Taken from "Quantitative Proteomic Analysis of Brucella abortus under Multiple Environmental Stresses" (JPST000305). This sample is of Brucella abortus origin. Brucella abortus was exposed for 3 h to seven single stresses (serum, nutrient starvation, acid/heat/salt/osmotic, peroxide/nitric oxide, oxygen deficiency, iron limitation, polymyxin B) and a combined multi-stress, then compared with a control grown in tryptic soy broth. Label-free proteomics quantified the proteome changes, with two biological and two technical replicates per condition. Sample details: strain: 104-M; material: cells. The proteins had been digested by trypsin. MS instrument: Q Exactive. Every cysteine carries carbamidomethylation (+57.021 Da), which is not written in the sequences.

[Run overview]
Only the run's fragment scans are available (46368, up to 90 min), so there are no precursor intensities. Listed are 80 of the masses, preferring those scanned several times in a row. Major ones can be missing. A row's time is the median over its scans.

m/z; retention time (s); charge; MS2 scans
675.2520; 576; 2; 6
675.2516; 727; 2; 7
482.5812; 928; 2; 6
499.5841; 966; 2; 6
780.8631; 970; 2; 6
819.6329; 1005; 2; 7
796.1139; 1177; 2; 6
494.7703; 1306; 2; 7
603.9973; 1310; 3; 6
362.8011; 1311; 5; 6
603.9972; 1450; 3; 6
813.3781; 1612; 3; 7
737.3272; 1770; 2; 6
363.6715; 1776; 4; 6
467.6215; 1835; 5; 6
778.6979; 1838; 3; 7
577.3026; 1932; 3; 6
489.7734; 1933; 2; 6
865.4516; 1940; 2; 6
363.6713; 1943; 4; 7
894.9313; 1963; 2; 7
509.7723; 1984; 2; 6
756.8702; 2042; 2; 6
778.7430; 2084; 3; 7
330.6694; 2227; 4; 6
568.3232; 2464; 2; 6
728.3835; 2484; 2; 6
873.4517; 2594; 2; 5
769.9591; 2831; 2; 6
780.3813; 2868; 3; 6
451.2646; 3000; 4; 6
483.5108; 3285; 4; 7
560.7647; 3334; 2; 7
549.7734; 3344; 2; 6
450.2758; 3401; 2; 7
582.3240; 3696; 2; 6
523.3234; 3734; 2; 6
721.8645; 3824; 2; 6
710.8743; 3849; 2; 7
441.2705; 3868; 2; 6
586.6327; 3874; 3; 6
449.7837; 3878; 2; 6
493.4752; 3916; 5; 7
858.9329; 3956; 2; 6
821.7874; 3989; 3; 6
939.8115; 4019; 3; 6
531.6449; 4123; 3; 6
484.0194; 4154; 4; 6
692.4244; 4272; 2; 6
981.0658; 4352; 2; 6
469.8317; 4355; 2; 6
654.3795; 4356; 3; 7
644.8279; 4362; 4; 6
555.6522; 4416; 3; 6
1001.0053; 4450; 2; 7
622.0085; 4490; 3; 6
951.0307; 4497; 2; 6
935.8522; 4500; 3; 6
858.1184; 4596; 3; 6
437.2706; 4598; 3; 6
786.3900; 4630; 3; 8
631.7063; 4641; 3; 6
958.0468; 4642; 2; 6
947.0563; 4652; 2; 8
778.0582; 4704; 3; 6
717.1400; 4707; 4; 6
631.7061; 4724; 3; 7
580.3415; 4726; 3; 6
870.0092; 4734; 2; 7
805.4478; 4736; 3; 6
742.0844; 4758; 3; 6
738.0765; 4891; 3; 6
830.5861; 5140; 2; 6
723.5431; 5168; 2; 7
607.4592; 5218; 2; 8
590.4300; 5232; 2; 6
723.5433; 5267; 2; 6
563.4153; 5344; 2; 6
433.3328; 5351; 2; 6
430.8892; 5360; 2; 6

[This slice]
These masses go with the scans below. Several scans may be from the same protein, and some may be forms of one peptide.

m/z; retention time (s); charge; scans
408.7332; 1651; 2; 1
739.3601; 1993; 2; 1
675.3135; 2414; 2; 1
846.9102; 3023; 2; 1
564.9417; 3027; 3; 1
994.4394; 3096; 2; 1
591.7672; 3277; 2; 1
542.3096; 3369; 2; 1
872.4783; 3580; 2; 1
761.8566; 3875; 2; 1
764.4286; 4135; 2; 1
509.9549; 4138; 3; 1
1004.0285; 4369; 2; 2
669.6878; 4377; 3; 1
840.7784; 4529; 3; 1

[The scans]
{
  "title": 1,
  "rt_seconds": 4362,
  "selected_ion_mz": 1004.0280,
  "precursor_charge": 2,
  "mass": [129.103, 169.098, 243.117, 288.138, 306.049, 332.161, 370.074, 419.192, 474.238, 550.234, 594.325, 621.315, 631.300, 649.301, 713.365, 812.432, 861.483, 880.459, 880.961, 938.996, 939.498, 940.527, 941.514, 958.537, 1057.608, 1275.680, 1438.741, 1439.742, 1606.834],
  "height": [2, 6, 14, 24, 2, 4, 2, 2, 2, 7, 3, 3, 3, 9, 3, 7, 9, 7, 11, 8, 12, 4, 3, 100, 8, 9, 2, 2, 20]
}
Best hit: GVMLPAYSMVPPGIANYVK (0.90)
Interpreted peaks: 958.54 y_9 | 288.14 b_3 | 1606.83 y_15 | 649.30 int PAYSMV | 1275.68 y_12 | 861.48 y_8 | 1057.61 y_10 | 550.23 int PAYSM | 169.10 int PA | 332.16 int PAY | 941.51 y_9-NH3 | 594.33 y_5 | 1439.74 y_13 isotope | 1438.74 y_13 | 419.19 int PAYS | 129.10 a_2

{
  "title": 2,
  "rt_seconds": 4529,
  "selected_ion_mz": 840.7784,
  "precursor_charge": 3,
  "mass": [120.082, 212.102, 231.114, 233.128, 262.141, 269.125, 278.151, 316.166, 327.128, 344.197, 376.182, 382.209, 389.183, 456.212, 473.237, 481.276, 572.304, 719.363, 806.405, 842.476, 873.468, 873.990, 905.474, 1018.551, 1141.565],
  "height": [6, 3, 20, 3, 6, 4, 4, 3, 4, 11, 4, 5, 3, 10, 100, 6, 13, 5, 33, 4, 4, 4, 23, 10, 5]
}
Best hit: FTLPGNLVTNGPYQLVSFVPNDK (0.90)
Interpreted peaks: 473.24 y_4 | 806.41 y_7 | 905.47 y_8 | 231.11 b_2-H2O | 572.30 y_5 | 344.20 b_3-H2O | 1018.55 y_9 | 456.21 y_4-NH3 | 262.14 y_2 | 120.08 imm(F) | 481.28 int PGNLV | 382.21 int LPGN | 269.13 int PGN | 327.13 int PND | 842.48 b_8 | 376.18 y_3 | 212.10 int PN | 389.18 int PYQ

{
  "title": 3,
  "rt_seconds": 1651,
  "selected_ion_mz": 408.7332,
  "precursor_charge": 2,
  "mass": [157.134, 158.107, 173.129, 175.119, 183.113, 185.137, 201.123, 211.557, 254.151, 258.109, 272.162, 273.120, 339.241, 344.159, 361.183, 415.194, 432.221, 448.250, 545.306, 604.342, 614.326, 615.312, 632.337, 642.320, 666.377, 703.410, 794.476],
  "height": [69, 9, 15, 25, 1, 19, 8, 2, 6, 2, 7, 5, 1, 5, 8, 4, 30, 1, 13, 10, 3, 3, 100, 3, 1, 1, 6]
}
Best hit: AISLAADR (0.99)
Interpreted peaks: 632.34 y_6 | 157.13 a_2 | 432.22 y_4 | 175.12 y_1 | 173.13 int IS-CO | 545.31 y_5 | 361.18 y_3 | 201.12 int IS | 272.16 b_3 | 254.15 b_3-H2O | 273.12 y_2-NH3 | 344.16 y_3-NH3 | 415.19 y_4-NH3 | 615.31 y_6-NH3 | 614.33 y_6-H2O | 258.11 int AAD | 183.11 int IS-H2O

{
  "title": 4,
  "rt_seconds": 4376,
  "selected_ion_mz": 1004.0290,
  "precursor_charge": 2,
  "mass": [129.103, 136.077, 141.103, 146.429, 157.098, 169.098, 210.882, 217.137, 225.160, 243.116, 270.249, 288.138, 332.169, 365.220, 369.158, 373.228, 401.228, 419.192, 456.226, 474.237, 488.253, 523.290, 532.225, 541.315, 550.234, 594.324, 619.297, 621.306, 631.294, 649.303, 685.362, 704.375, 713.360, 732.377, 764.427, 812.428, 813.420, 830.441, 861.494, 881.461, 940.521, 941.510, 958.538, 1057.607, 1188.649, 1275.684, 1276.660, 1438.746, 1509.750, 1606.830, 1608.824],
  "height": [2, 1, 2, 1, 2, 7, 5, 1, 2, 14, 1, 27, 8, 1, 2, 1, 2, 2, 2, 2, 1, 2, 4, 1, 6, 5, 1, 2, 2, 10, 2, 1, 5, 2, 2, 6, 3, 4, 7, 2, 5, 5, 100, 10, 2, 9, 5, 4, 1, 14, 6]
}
Same precursor as scan 1 and at about the same time. Recurring here: that scan's b_3, y_5, y_8, y_9, y_10, y_12, y_13 and y_15.
Best hit: GVMLPAYSMVPPGIANYVK (0.99)
Interpreted peaks: 958.54 y_9 | 288.14 b_3 | 1606.83 y_15 | 649.30 int PAYSMV | 1057.61 y_10 | 1275.68 y_12 | 861.49 y_8 | 169.10 int PA | 550.23 int PAYSM | 941.51 y_9-NH3 | 594.32 y_5 | 1438.75 y_13 | 1188.65 y_11 | 157.10 b_2 | 419.19 int PAYS | 764.43 y_7 | 523.29 y_4 | 401.23 b_4 | 129.10 a_2 | 732.38 b_7 | 141.10 int PA-CO | 373.23 a_4 | 365.22 int PPGI | 136.08 imm(Y)

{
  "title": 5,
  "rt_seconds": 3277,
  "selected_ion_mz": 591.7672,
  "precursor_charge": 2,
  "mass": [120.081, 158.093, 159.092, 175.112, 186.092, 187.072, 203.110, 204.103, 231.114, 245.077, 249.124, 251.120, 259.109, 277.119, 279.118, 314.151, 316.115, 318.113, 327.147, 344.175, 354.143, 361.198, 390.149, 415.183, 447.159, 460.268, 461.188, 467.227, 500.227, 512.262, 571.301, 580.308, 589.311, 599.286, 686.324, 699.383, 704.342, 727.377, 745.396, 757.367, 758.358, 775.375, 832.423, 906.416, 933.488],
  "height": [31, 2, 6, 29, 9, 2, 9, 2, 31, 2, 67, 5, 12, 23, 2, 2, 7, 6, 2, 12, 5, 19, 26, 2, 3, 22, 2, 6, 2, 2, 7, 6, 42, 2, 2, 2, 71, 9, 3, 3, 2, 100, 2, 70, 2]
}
Best hit: EFMADEVWR (0.99)
Interpreted peaks: 775.38 y_6 | 704.34 y_5 | 906.42 y_7 | 249.12 a_2 | 589.31 y_4 | 120.08 imm(F) | 390.15 b_3-H2O | 277.12 b_2 | 460.27 y_3 | 361.20 y_2 | 259.11 b_2-H2O | 344.18 y_2-NH3 | 316.12 int ADE | 571.30 y_4-H2O | 318.11 int MAD | 159.09 imm(W) | 251.12 int FM-CO | 757.37 y_6-H2O | 447.16 int MADE | 415.18 int ADEV | 686.32 y_5-H2O | 279.12 int FM | 245.08 int DE | 158.09 y_1-NH3 | 187.07 int AD | 461.19 b_4-H2O

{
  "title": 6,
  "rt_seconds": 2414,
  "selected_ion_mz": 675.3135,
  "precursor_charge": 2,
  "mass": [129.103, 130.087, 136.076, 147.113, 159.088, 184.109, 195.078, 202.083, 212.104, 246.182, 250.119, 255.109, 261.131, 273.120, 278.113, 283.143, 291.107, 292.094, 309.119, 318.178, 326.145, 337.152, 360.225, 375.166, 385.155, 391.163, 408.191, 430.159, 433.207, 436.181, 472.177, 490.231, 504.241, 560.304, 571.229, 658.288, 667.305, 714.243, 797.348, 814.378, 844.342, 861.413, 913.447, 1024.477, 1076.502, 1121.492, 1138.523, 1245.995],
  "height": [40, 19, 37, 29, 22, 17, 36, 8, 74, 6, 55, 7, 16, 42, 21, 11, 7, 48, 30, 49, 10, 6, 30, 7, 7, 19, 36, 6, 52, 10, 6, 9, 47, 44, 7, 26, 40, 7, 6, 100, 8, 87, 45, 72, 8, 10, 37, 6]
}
Best hit: NPNYWDAENVK (0.99)
Interpreted peaks: 861.41 y_7 | 212.10 b_2 | 1024.48 y_8 | 250.12 int NY-CO | 560.30 y_5 | 129.10 y_1-H2O | 136.08 imm(Y) | 1138.52 y_9 | 195.08 b_2-NH3 | 360.23 y_3 | 309.12 b_3-NH3 | 147.11 y_1 | 278.11 int NY | 130.09 y_1-NH3 | 184.11 a_2 | 326.15 b_3 | 1121.49 y_9-NH3 | 375.17 int PNY | 246.18 y_2 | 430.16 int DAEN

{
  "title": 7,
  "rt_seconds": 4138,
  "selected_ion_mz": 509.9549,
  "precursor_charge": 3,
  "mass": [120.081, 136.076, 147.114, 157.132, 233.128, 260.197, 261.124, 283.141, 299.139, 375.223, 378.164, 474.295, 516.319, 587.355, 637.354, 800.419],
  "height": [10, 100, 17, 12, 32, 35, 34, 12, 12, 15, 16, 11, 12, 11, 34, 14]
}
Best hit: LAPYLGIYYVDIK (0.99)
Interpreted peaks: 136.08 imm(Y) | 260.20 y_2 | 261.12 int PY | 637.35 y_5 | 233.13 int PY-CO | 147.11 y_1 | 378.16 int YVD | 375.22 y_3 | 800.42 y_6 | 157.13 a_2 | 474.30 y_4

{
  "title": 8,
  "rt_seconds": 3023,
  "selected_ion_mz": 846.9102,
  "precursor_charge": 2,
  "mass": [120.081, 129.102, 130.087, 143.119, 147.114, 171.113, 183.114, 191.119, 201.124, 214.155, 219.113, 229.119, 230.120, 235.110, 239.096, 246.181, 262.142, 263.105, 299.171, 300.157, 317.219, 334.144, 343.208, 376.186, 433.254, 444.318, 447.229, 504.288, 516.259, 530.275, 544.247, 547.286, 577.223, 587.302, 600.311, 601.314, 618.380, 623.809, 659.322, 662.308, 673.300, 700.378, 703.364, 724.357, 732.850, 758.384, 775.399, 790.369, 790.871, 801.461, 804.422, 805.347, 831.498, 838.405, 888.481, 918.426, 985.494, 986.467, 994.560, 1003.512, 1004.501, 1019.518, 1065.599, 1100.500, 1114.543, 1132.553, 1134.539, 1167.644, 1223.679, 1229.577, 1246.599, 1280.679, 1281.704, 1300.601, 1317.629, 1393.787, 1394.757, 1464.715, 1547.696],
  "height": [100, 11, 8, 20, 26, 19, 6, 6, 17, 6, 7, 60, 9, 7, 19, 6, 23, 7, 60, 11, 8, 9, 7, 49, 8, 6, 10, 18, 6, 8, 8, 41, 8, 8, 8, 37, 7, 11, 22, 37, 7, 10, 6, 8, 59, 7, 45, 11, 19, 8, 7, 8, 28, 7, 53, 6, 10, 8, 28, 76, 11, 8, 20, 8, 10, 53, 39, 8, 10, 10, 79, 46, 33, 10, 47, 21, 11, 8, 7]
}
Best hit: LDFANEDILDREDK (0.99)
Interpreted peaks: 120.08 imm(F) | 1246.60 y_10 | 1003.51 y_8 | 229.12 b_2 | 732.85 y_12++ | 1132.55 y_9 | 888.48 y_7 | 376.19 b_3 | 1317.63 y_11 | 775.40 y_6 | 547.29 y_4 | 662.31 y_5 | 147.11 y_1 | 262.14 y_2 | 659.32 y_11++ | 790.87 y_13++ isotope | 201.12 a_2 | 129.10 y_1-H2O | 790.37 y_13++ | 623.81 y_10++ | 447.23 b_4 | 1114.54 y_9-H2O | 985.49 y_8-H2O | 1229.58 y_10-NH3 | 1300.60 y_11-NH3 | 334.14 int DFA | 230.12 b_2 isotope | 544.25 b_5-NH3 | 805.35 b_7 | 1464.72 y_12 | 130.09 y_1-NH3 | 838.41 p-NH3++ | 235.11 int DF-CO | 263.11 int DF | 219.11 int FA | 918.43 b_8 | 191.12 int FA-CO
Looks chimeric with: AVQIGGTAYGTTQVVVK (2+), giving 171.11 b_2 | 246.18 y_2 | 299.17 b_3 | 444.32 y_4 | 831.50 y_8 | 994.56 y_9 | 1019.52 b_11 | 1065.60 y_10

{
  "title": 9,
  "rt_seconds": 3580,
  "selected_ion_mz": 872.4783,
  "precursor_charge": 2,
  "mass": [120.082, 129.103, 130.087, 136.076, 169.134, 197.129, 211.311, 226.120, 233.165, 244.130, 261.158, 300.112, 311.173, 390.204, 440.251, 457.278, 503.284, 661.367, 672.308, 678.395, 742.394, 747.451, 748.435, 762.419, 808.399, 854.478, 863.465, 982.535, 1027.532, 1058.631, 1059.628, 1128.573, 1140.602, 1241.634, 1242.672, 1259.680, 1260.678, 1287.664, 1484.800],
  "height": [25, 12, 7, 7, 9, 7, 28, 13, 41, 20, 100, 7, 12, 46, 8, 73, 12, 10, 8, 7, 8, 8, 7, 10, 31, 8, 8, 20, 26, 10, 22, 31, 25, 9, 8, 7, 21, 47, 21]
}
Best hit: FLELLTHQTGFPVNK (0.99)
Interpreted peaks: 261.16 b_2 | 457.28 y_4 | 1287.66 b_11 | 390.20 b_3 | 233.17 a_2 | 1128.57 y_10 | 1027.53 y_9 | 1140.60 b_10 | 120.08 imm(F) | 244.13 y_2-NH3 | 982.54 b_8 | 311.17 int PVN | 129.10 y_1-H2O | 503.28 b_4 | 762.42 y_7 | 661.37 y_6 | 169.13 int PV-CO | 854.48 b_7 | 440.25 y_4-NH3 | 742.39 b_13++ | 863.47 p-H2O++ | 1259.68 a_11 | 130.09 y_1-NH3 | 197.13 int PV

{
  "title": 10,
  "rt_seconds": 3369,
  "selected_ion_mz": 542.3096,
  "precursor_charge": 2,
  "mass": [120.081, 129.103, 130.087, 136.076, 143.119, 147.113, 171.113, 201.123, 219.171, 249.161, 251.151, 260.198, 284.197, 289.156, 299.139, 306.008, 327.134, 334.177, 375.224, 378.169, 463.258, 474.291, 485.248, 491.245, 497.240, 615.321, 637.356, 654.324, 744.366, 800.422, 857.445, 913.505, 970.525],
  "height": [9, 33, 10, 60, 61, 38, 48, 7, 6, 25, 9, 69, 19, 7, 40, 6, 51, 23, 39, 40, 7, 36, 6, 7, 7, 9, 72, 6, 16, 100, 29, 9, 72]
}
Compared with scan 7, the neutral mass is about 444.24 Da lighter. The peaks in common include scan 7's y_1, y_2, y_3, y_4, y_5 and y_6.
Best hit: LGIYYVDIK (0.99)
Interpreted peaks: 800.42 y_6 | 637.36 y_5 | 970.53 y_8 | 260.20 y_2 | 143.12 a_2 | 136.08 imm(Y) | 327.13 int YY | 171.11 b_2 | 378.17 int YVD | 299.14 int YY-CO | 375.22 y_3 | 147.11 y_1 | 474.29 y_4 | 129.10 y_1-H2O | 334.18 int GIY | 284.20 b_3 | 130.09 y_1-NH3 | 913.51 y_7 | 497.24 int GIYY

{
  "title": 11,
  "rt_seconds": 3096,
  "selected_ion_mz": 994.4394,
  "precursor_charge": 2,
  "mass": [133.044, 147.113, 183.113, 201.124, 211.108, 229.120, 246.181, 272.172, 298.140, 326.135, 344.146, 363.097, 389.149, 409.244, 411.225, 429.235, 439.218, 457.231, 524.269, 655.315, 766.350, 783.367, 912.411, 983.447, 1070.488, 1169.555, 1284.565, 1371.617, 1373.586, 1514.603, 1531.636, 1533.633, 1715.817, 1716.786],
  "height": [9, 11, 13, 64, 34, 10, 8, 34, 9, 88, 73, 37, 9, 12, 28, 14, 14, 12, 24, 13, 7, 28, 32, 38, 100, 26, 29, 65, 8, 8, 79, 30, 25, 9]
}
Best hit: EVDICSDVSAEQMDYVK (0.99)
Interpreted peaks: 1070.49 y_9 | 326.14 b_3-H2O | 1531.64 y_13 | 344.15 b_3 | 1371.62 y_12 | 201.12 a_2 | 983.45 y_8 | 363.10 int CSD | 211.11 b_2-H2O | 912.41 y_7 | 1284.57 y_11 | 783.37 y_6 | 1169.56 y_10 | 524.27 y_4 | 439.22 b_4-H2O | 429.24 a_4 | 655.32 y_5 | 409.24 y_3 | 457.23 b_4 | 147.11 y_1 | 229.12 b_2 | 389.15 int DIC | 133.04 imm(C(cam)) | 246.18 y_2 | 1514.60 y_13-NH3 | 766.35 y_6-NH3

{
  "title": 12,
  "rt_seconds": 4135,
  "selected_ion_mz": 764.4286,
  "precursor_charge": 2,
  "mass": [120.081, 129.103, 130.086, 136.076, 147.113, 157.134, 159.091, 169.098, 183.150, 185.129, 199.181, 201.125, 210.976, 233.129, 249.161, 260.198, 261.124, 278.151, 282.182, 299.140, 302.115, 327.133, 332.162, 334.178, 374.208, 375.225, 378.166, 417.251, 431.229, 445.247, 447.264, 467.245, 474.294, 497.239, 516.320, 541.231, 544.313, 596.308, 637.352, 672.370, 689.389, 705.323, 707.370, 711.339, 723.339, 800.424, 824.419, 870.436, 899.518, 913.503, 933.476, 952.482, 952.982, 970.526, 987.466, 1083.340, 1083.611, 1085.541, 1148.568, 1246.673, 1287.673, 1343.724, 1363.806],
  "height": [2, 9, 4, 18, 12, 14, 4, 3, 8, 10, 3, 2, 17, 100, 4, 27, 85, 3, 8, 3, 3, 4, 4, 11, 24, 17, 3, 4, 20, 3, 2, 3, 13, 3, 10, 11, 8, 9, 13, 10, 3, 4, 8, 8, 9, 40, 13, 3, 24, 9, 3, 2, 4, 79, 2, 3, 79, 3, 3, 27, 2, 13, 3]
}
The same neutral mass as scan 7, in a different charge state and at about the same time. Recurring here: that scan's y_1, y_2, y_3, y_4, y_5 and y_6.
Best hit: LAPYLGIYYVDIK (0.99)
Interpreted peaks: 233.13 int PY-CO | 261.12 int PY | 970.53 y_8 | 1083.61 y_9 | 800.42 y_6 | 1246.67 y_10 | 260.20 y_2 | 374.21 int PYL | 431.23 int PYLG | 136.08 imm(Y) | 375.23 y_3 | 157.13 a_2 | 637.35 y_5 | 1343.72 y_11 | 474.29 y_4 | 147.11 y_1 | 334.18 int YLG | 541.23 int YYVD | 185.13 b_2 | 672.37 y_11++ | 913.50 y_7 | 129.10 y_1-H2O | 282.18 b_3 | 544.31 int PYLGI | 332.16 int APY | 417.25 a_4 | 327.13 int YY | 130.09 y_1-NH3 | 497.24 int GIYY | 378.17 int YVD | 169.10 int AP | 299.14 int YY-CO | 445.25 b_4 | 447.26 int YLGI

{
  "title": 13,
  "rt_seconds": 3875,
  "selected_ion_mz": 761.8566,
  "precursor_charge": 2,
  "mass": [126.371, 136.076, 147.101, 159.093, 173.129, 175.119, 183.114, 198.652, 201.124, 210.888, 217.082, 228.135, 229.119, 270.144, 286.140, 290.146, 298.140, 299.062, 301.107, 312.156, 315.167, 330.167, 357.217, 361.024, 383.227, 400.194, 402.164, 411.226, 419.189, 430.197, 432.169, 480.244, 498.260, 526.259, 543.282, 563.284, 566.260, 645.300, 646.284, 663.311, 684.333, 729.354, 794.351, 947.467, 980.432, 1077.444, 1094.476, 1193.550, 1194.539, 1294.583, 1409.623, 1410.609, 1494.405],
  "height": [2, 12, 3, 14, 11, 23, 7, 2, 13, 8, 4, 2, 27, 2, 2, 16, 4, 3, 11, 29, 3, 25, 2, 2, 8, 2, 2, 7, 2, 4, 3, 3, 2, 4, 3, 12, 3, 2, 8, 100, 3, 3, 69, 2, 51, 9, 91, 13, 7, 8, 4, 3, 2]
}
Best hit: IDTVNWMPFEDR (0.99)
Interpreted peaks: 663.31 y_5 | 1094.48 y_8 | 794.35 y_6 | 980.43 y_7 | 312.16 b_3-H2O | 229.12 b_2 | 330.17 b_3 | 175.12 y_1 | 290.15 y_2 | 159.09 imm(W) | 1193.55 y_9 | 201.12 a_2 | 1077.44 y_8-NH3 | 646.28 y_5-NH3 | 1294.58 y_10 | 411.23 b_4-H2O | 217.08 int DT | 1409.62 y_11 | 430.20 int DTVN | 315.17 int TVN | 543.28 b_5 | 566.26 y_4 | 729.35 b_6 | 432.17 int NWM | 645.30 y_5-H2O | 419.19 y_3 | 402.16 y_3-NH3

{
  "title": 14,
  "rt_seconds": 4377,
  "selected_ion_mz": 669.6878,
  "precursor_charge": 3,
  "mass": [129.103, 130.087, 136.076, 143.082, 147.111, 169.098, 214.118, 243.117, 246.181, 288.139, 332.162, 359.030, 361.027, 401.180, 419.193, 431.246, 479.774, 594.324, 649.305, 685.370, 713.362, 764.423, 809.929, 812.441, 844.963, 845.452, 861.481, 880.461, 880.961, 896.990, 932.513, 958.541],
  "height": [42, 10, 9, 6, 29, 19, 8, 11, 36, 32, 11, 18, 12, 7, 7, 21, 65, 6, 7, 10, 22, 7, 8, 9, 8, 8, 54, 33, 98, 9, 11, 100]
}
Same neutral mass as scan 1, in a different charge state and at about the same time. Recurring here: scan 1's b_3, y_5, y_8 and y_9.
Best hit: GVMLPAYSMVPPGIANYVK (0.90)
Interpreted peaks: 958.54 y_9 | 479.77 y_9++ | 861.48 y_8 | 129.10 a_2 | 246.18 y_2 | 288.14 b_3 | 147.11 y_1 | 431.25 y_8++ | 169.10 int PA | 332.16 int PAY | 130.09 y_1-NH3 | 136.08 imm(Y) | 649.31 int PAYSMV | 764.42 y_7 | 419.19 int PAYS | 594.32 y_5

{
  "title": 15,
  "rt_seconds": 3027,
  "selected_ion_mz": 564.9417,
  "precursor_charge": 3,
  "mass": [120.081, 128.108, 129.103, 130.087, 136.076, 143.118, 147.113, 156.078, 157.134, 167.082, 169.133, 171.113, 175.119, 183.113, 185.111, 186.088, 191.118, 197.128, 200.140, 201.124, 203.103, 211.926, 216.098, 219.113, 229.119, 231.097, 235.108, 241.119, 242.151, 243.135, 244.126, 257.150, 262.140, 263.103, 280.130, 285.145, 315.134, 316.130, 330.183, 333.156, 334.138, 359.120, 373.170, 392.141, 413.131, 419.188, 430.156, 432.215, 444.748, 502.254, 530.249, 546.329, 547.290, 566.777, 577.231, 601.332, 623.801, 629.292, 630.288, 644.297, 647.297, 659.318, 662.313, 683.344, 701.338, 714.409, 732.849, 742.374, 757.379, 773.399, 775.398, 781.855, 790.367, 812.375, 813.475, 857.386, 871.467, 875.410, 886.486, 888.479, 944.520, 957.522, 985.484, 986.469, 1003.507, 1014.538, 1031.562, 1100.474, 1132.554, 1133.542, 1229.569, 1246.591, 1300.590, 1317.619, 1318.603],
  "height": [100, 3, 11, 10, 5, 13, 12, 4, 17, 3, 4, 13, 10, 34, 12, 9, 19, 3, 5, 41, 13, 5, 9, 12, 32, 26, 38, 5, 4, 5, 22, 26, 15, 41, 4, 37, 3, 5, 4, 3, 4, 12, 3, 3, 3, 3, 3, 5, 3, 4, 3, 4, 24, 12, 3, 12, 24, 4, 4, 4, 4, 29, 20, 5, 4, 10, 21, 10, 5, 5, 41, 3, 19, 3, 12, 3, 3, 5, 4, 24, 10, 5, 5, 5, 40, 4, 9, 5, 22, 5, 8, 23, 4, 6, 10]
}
Same neutral mass as scan 8, at another charge and at about the same time. Shared peaks include scan 8's y_8, y_9, y_10, y_10++, y_11, y_11++, y_12++ and y_13++.
Best hit: LDFANEDILDREDK (0.99)
Interpreted peaks: 120.08 imm(F) | 775.40 y_6 | 201.12 a_2 | 263.10 int DF | 1003.51 y_8 | 235.11 int DF-CO | 229.12 b_2 | 659.32 y_11++ | 547.29 y_4 | 623.80 y_10++ | 888.48 y_7 | 1246.59 y_10 | 1132.55 y_9 | 244.13 y_2-H2O | 732.85 y_12++ | 662.31 y_5 | 191.12 int FA-CO | 790.37 y_13++ | 262.14 y_2 | 219.11 int FA | 566.78 y_9++ | 359.12 int NED | 147.11 y_1 | 129.10 y_1-H2O | 130.09 y_1-NH3 | 186.09 int AN | 1229.57 y_10-NH3 | 1317.62 y_11 | 986.47 y_8-NH3 | 757.38 y_6-H2O | 985.48 y_8-H2O | 1300.59 y_11-NH3 | 334.14 int DFA | 644.30 y_5-H2O | 502.25 y_8++ | 430.16 int ANED | 781.86 y_13-NH3++ | 444.75 y_7++ | 333.16 int FAN | 373.17 y_3-H2O

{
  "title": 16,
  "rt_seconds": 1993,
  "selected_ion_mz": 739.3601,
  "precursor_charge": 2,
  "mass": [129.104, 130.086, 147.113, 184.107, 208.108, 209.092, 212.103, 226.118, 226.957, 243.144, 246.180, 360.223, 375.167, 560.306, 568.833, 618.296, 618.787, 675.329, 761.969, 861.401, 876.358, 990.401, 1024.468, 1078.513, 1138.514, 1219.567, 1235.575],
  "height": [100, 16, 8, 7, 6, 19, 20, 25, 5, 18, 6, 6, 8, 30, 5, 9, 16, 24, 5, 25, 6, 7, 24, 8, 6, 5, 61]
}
Against scan 6, this peptide measures about 128.09 Da heavier. The peaks in common include scan 6's y_1, y_2, y_3, y_5, y_7, y_8 and y_9.
Best hit: KNPNYWDAENVK (0.99)
Interpreted peaks: 129.10 y_1-H2O | 1235.58 y_10 | 560.31 y_5 | 861.40 y_7 | 226.12 b_2-NH3 | 1024.47 y_8 | 675.33 y_6 | 212.10 int NP | 243.14 b_2 | 130.09 y_1-NH3 | 618.30 y_10++ | 147.11 y_1 | 375.17 int PNY | 184.11 int NP-CO | 360.22 y_3 | 1138.51 y_9 | 246.18 y_2

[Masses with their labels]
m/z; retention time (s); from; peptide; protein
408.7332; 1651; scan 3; AISLAADR; Oligopeptide ABC transporter, periplasmic oligopeptide-binding protein (Q577U2)
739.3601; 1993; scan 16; KNPNYWDAENVK; Oligopeptide ABC transporter, periplasmic oligopeptide-binding protein (Q577U2)
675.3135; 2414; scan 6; NPNYWDAENVK; Oligopeptide ABC transporter, periplasmic oligopeptide-binding protein (Q577U2)
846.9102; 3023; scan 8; LDFANEDILDREDK; Oligopeptide ABC transporter, periplasmic oligopeptide-binding protein (Q577U2)
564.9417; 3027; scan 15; LDFANEDILDREDK; Oligopeptide ABC transporter, periplasmic oligopeptide-binding protein (Q577U2)
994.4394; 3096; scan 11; EVDICSDVSAEQMDYVK; Oligopeptide ABC transporter, periplasmic oligopeptide-binding protein (Q577U2)
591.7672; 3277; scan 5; EFMADEVWR; Oligopeptide ABC transporter, periplasmic oligopeptide-binding protein (Q577U2)
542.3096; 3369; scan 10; LGIYYVDIK; Oligopeptide ABC transporter, periplasmic oligopeptide-binding protein (Q577U2)
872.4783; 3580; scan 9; FLELLTHQTGFPVNK; Oligopeptide ABC transporter, periplasmic oligopeptide-binding protein (Q577U2)
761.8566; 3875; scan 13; IDTVNWMPFEDR; Oligopeptide ABC transporter, periplasmic oligopeptide-binding protein (Q577U2)
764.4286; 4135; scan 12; LAPYLGIYYVDIK; Oligopeptide ABC transporter, periplasmic oligopeptide-binding protein (Q577U2)
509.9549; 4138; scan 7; LAPYLGIYYVDIK; Oligopeptide ABC transporter, periplasmic oligopeptide-binding protein (Q577U2)
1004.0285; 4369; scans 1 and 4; GVMLPAYSMVPPGIANYVK; Oligopeptide ABC transporter, periplasmic oligopeptide-binding protein (Q577U2)
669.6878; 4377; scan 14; GVMLPAYSMVPPGIANYVK; Oligopeptide ABC transporter, periplasmic oligopeptide-binding protein (Q577U2)
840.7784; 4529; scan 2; FTLPGNLVTNGPYQLVSFVPNDK; Oligopeptide ABC transporter, periplasmic oligopeptide-binding protein (Q577U2)

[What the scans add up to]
- Scans 1, 2, 3, 4, 5, 6, 7, 8, 9, 10, 11, 12, 13, 14, 15 and 16: 12 peptides of Oligopeptide ABC transporter, periplasmic oligopeptide-binding protein (BruAb2_0685, Q577U2). These scans cover residues 164-178, 188-210, 215-238, 249-265, 274-286, 301-336 and 341-354 of its 525 residues.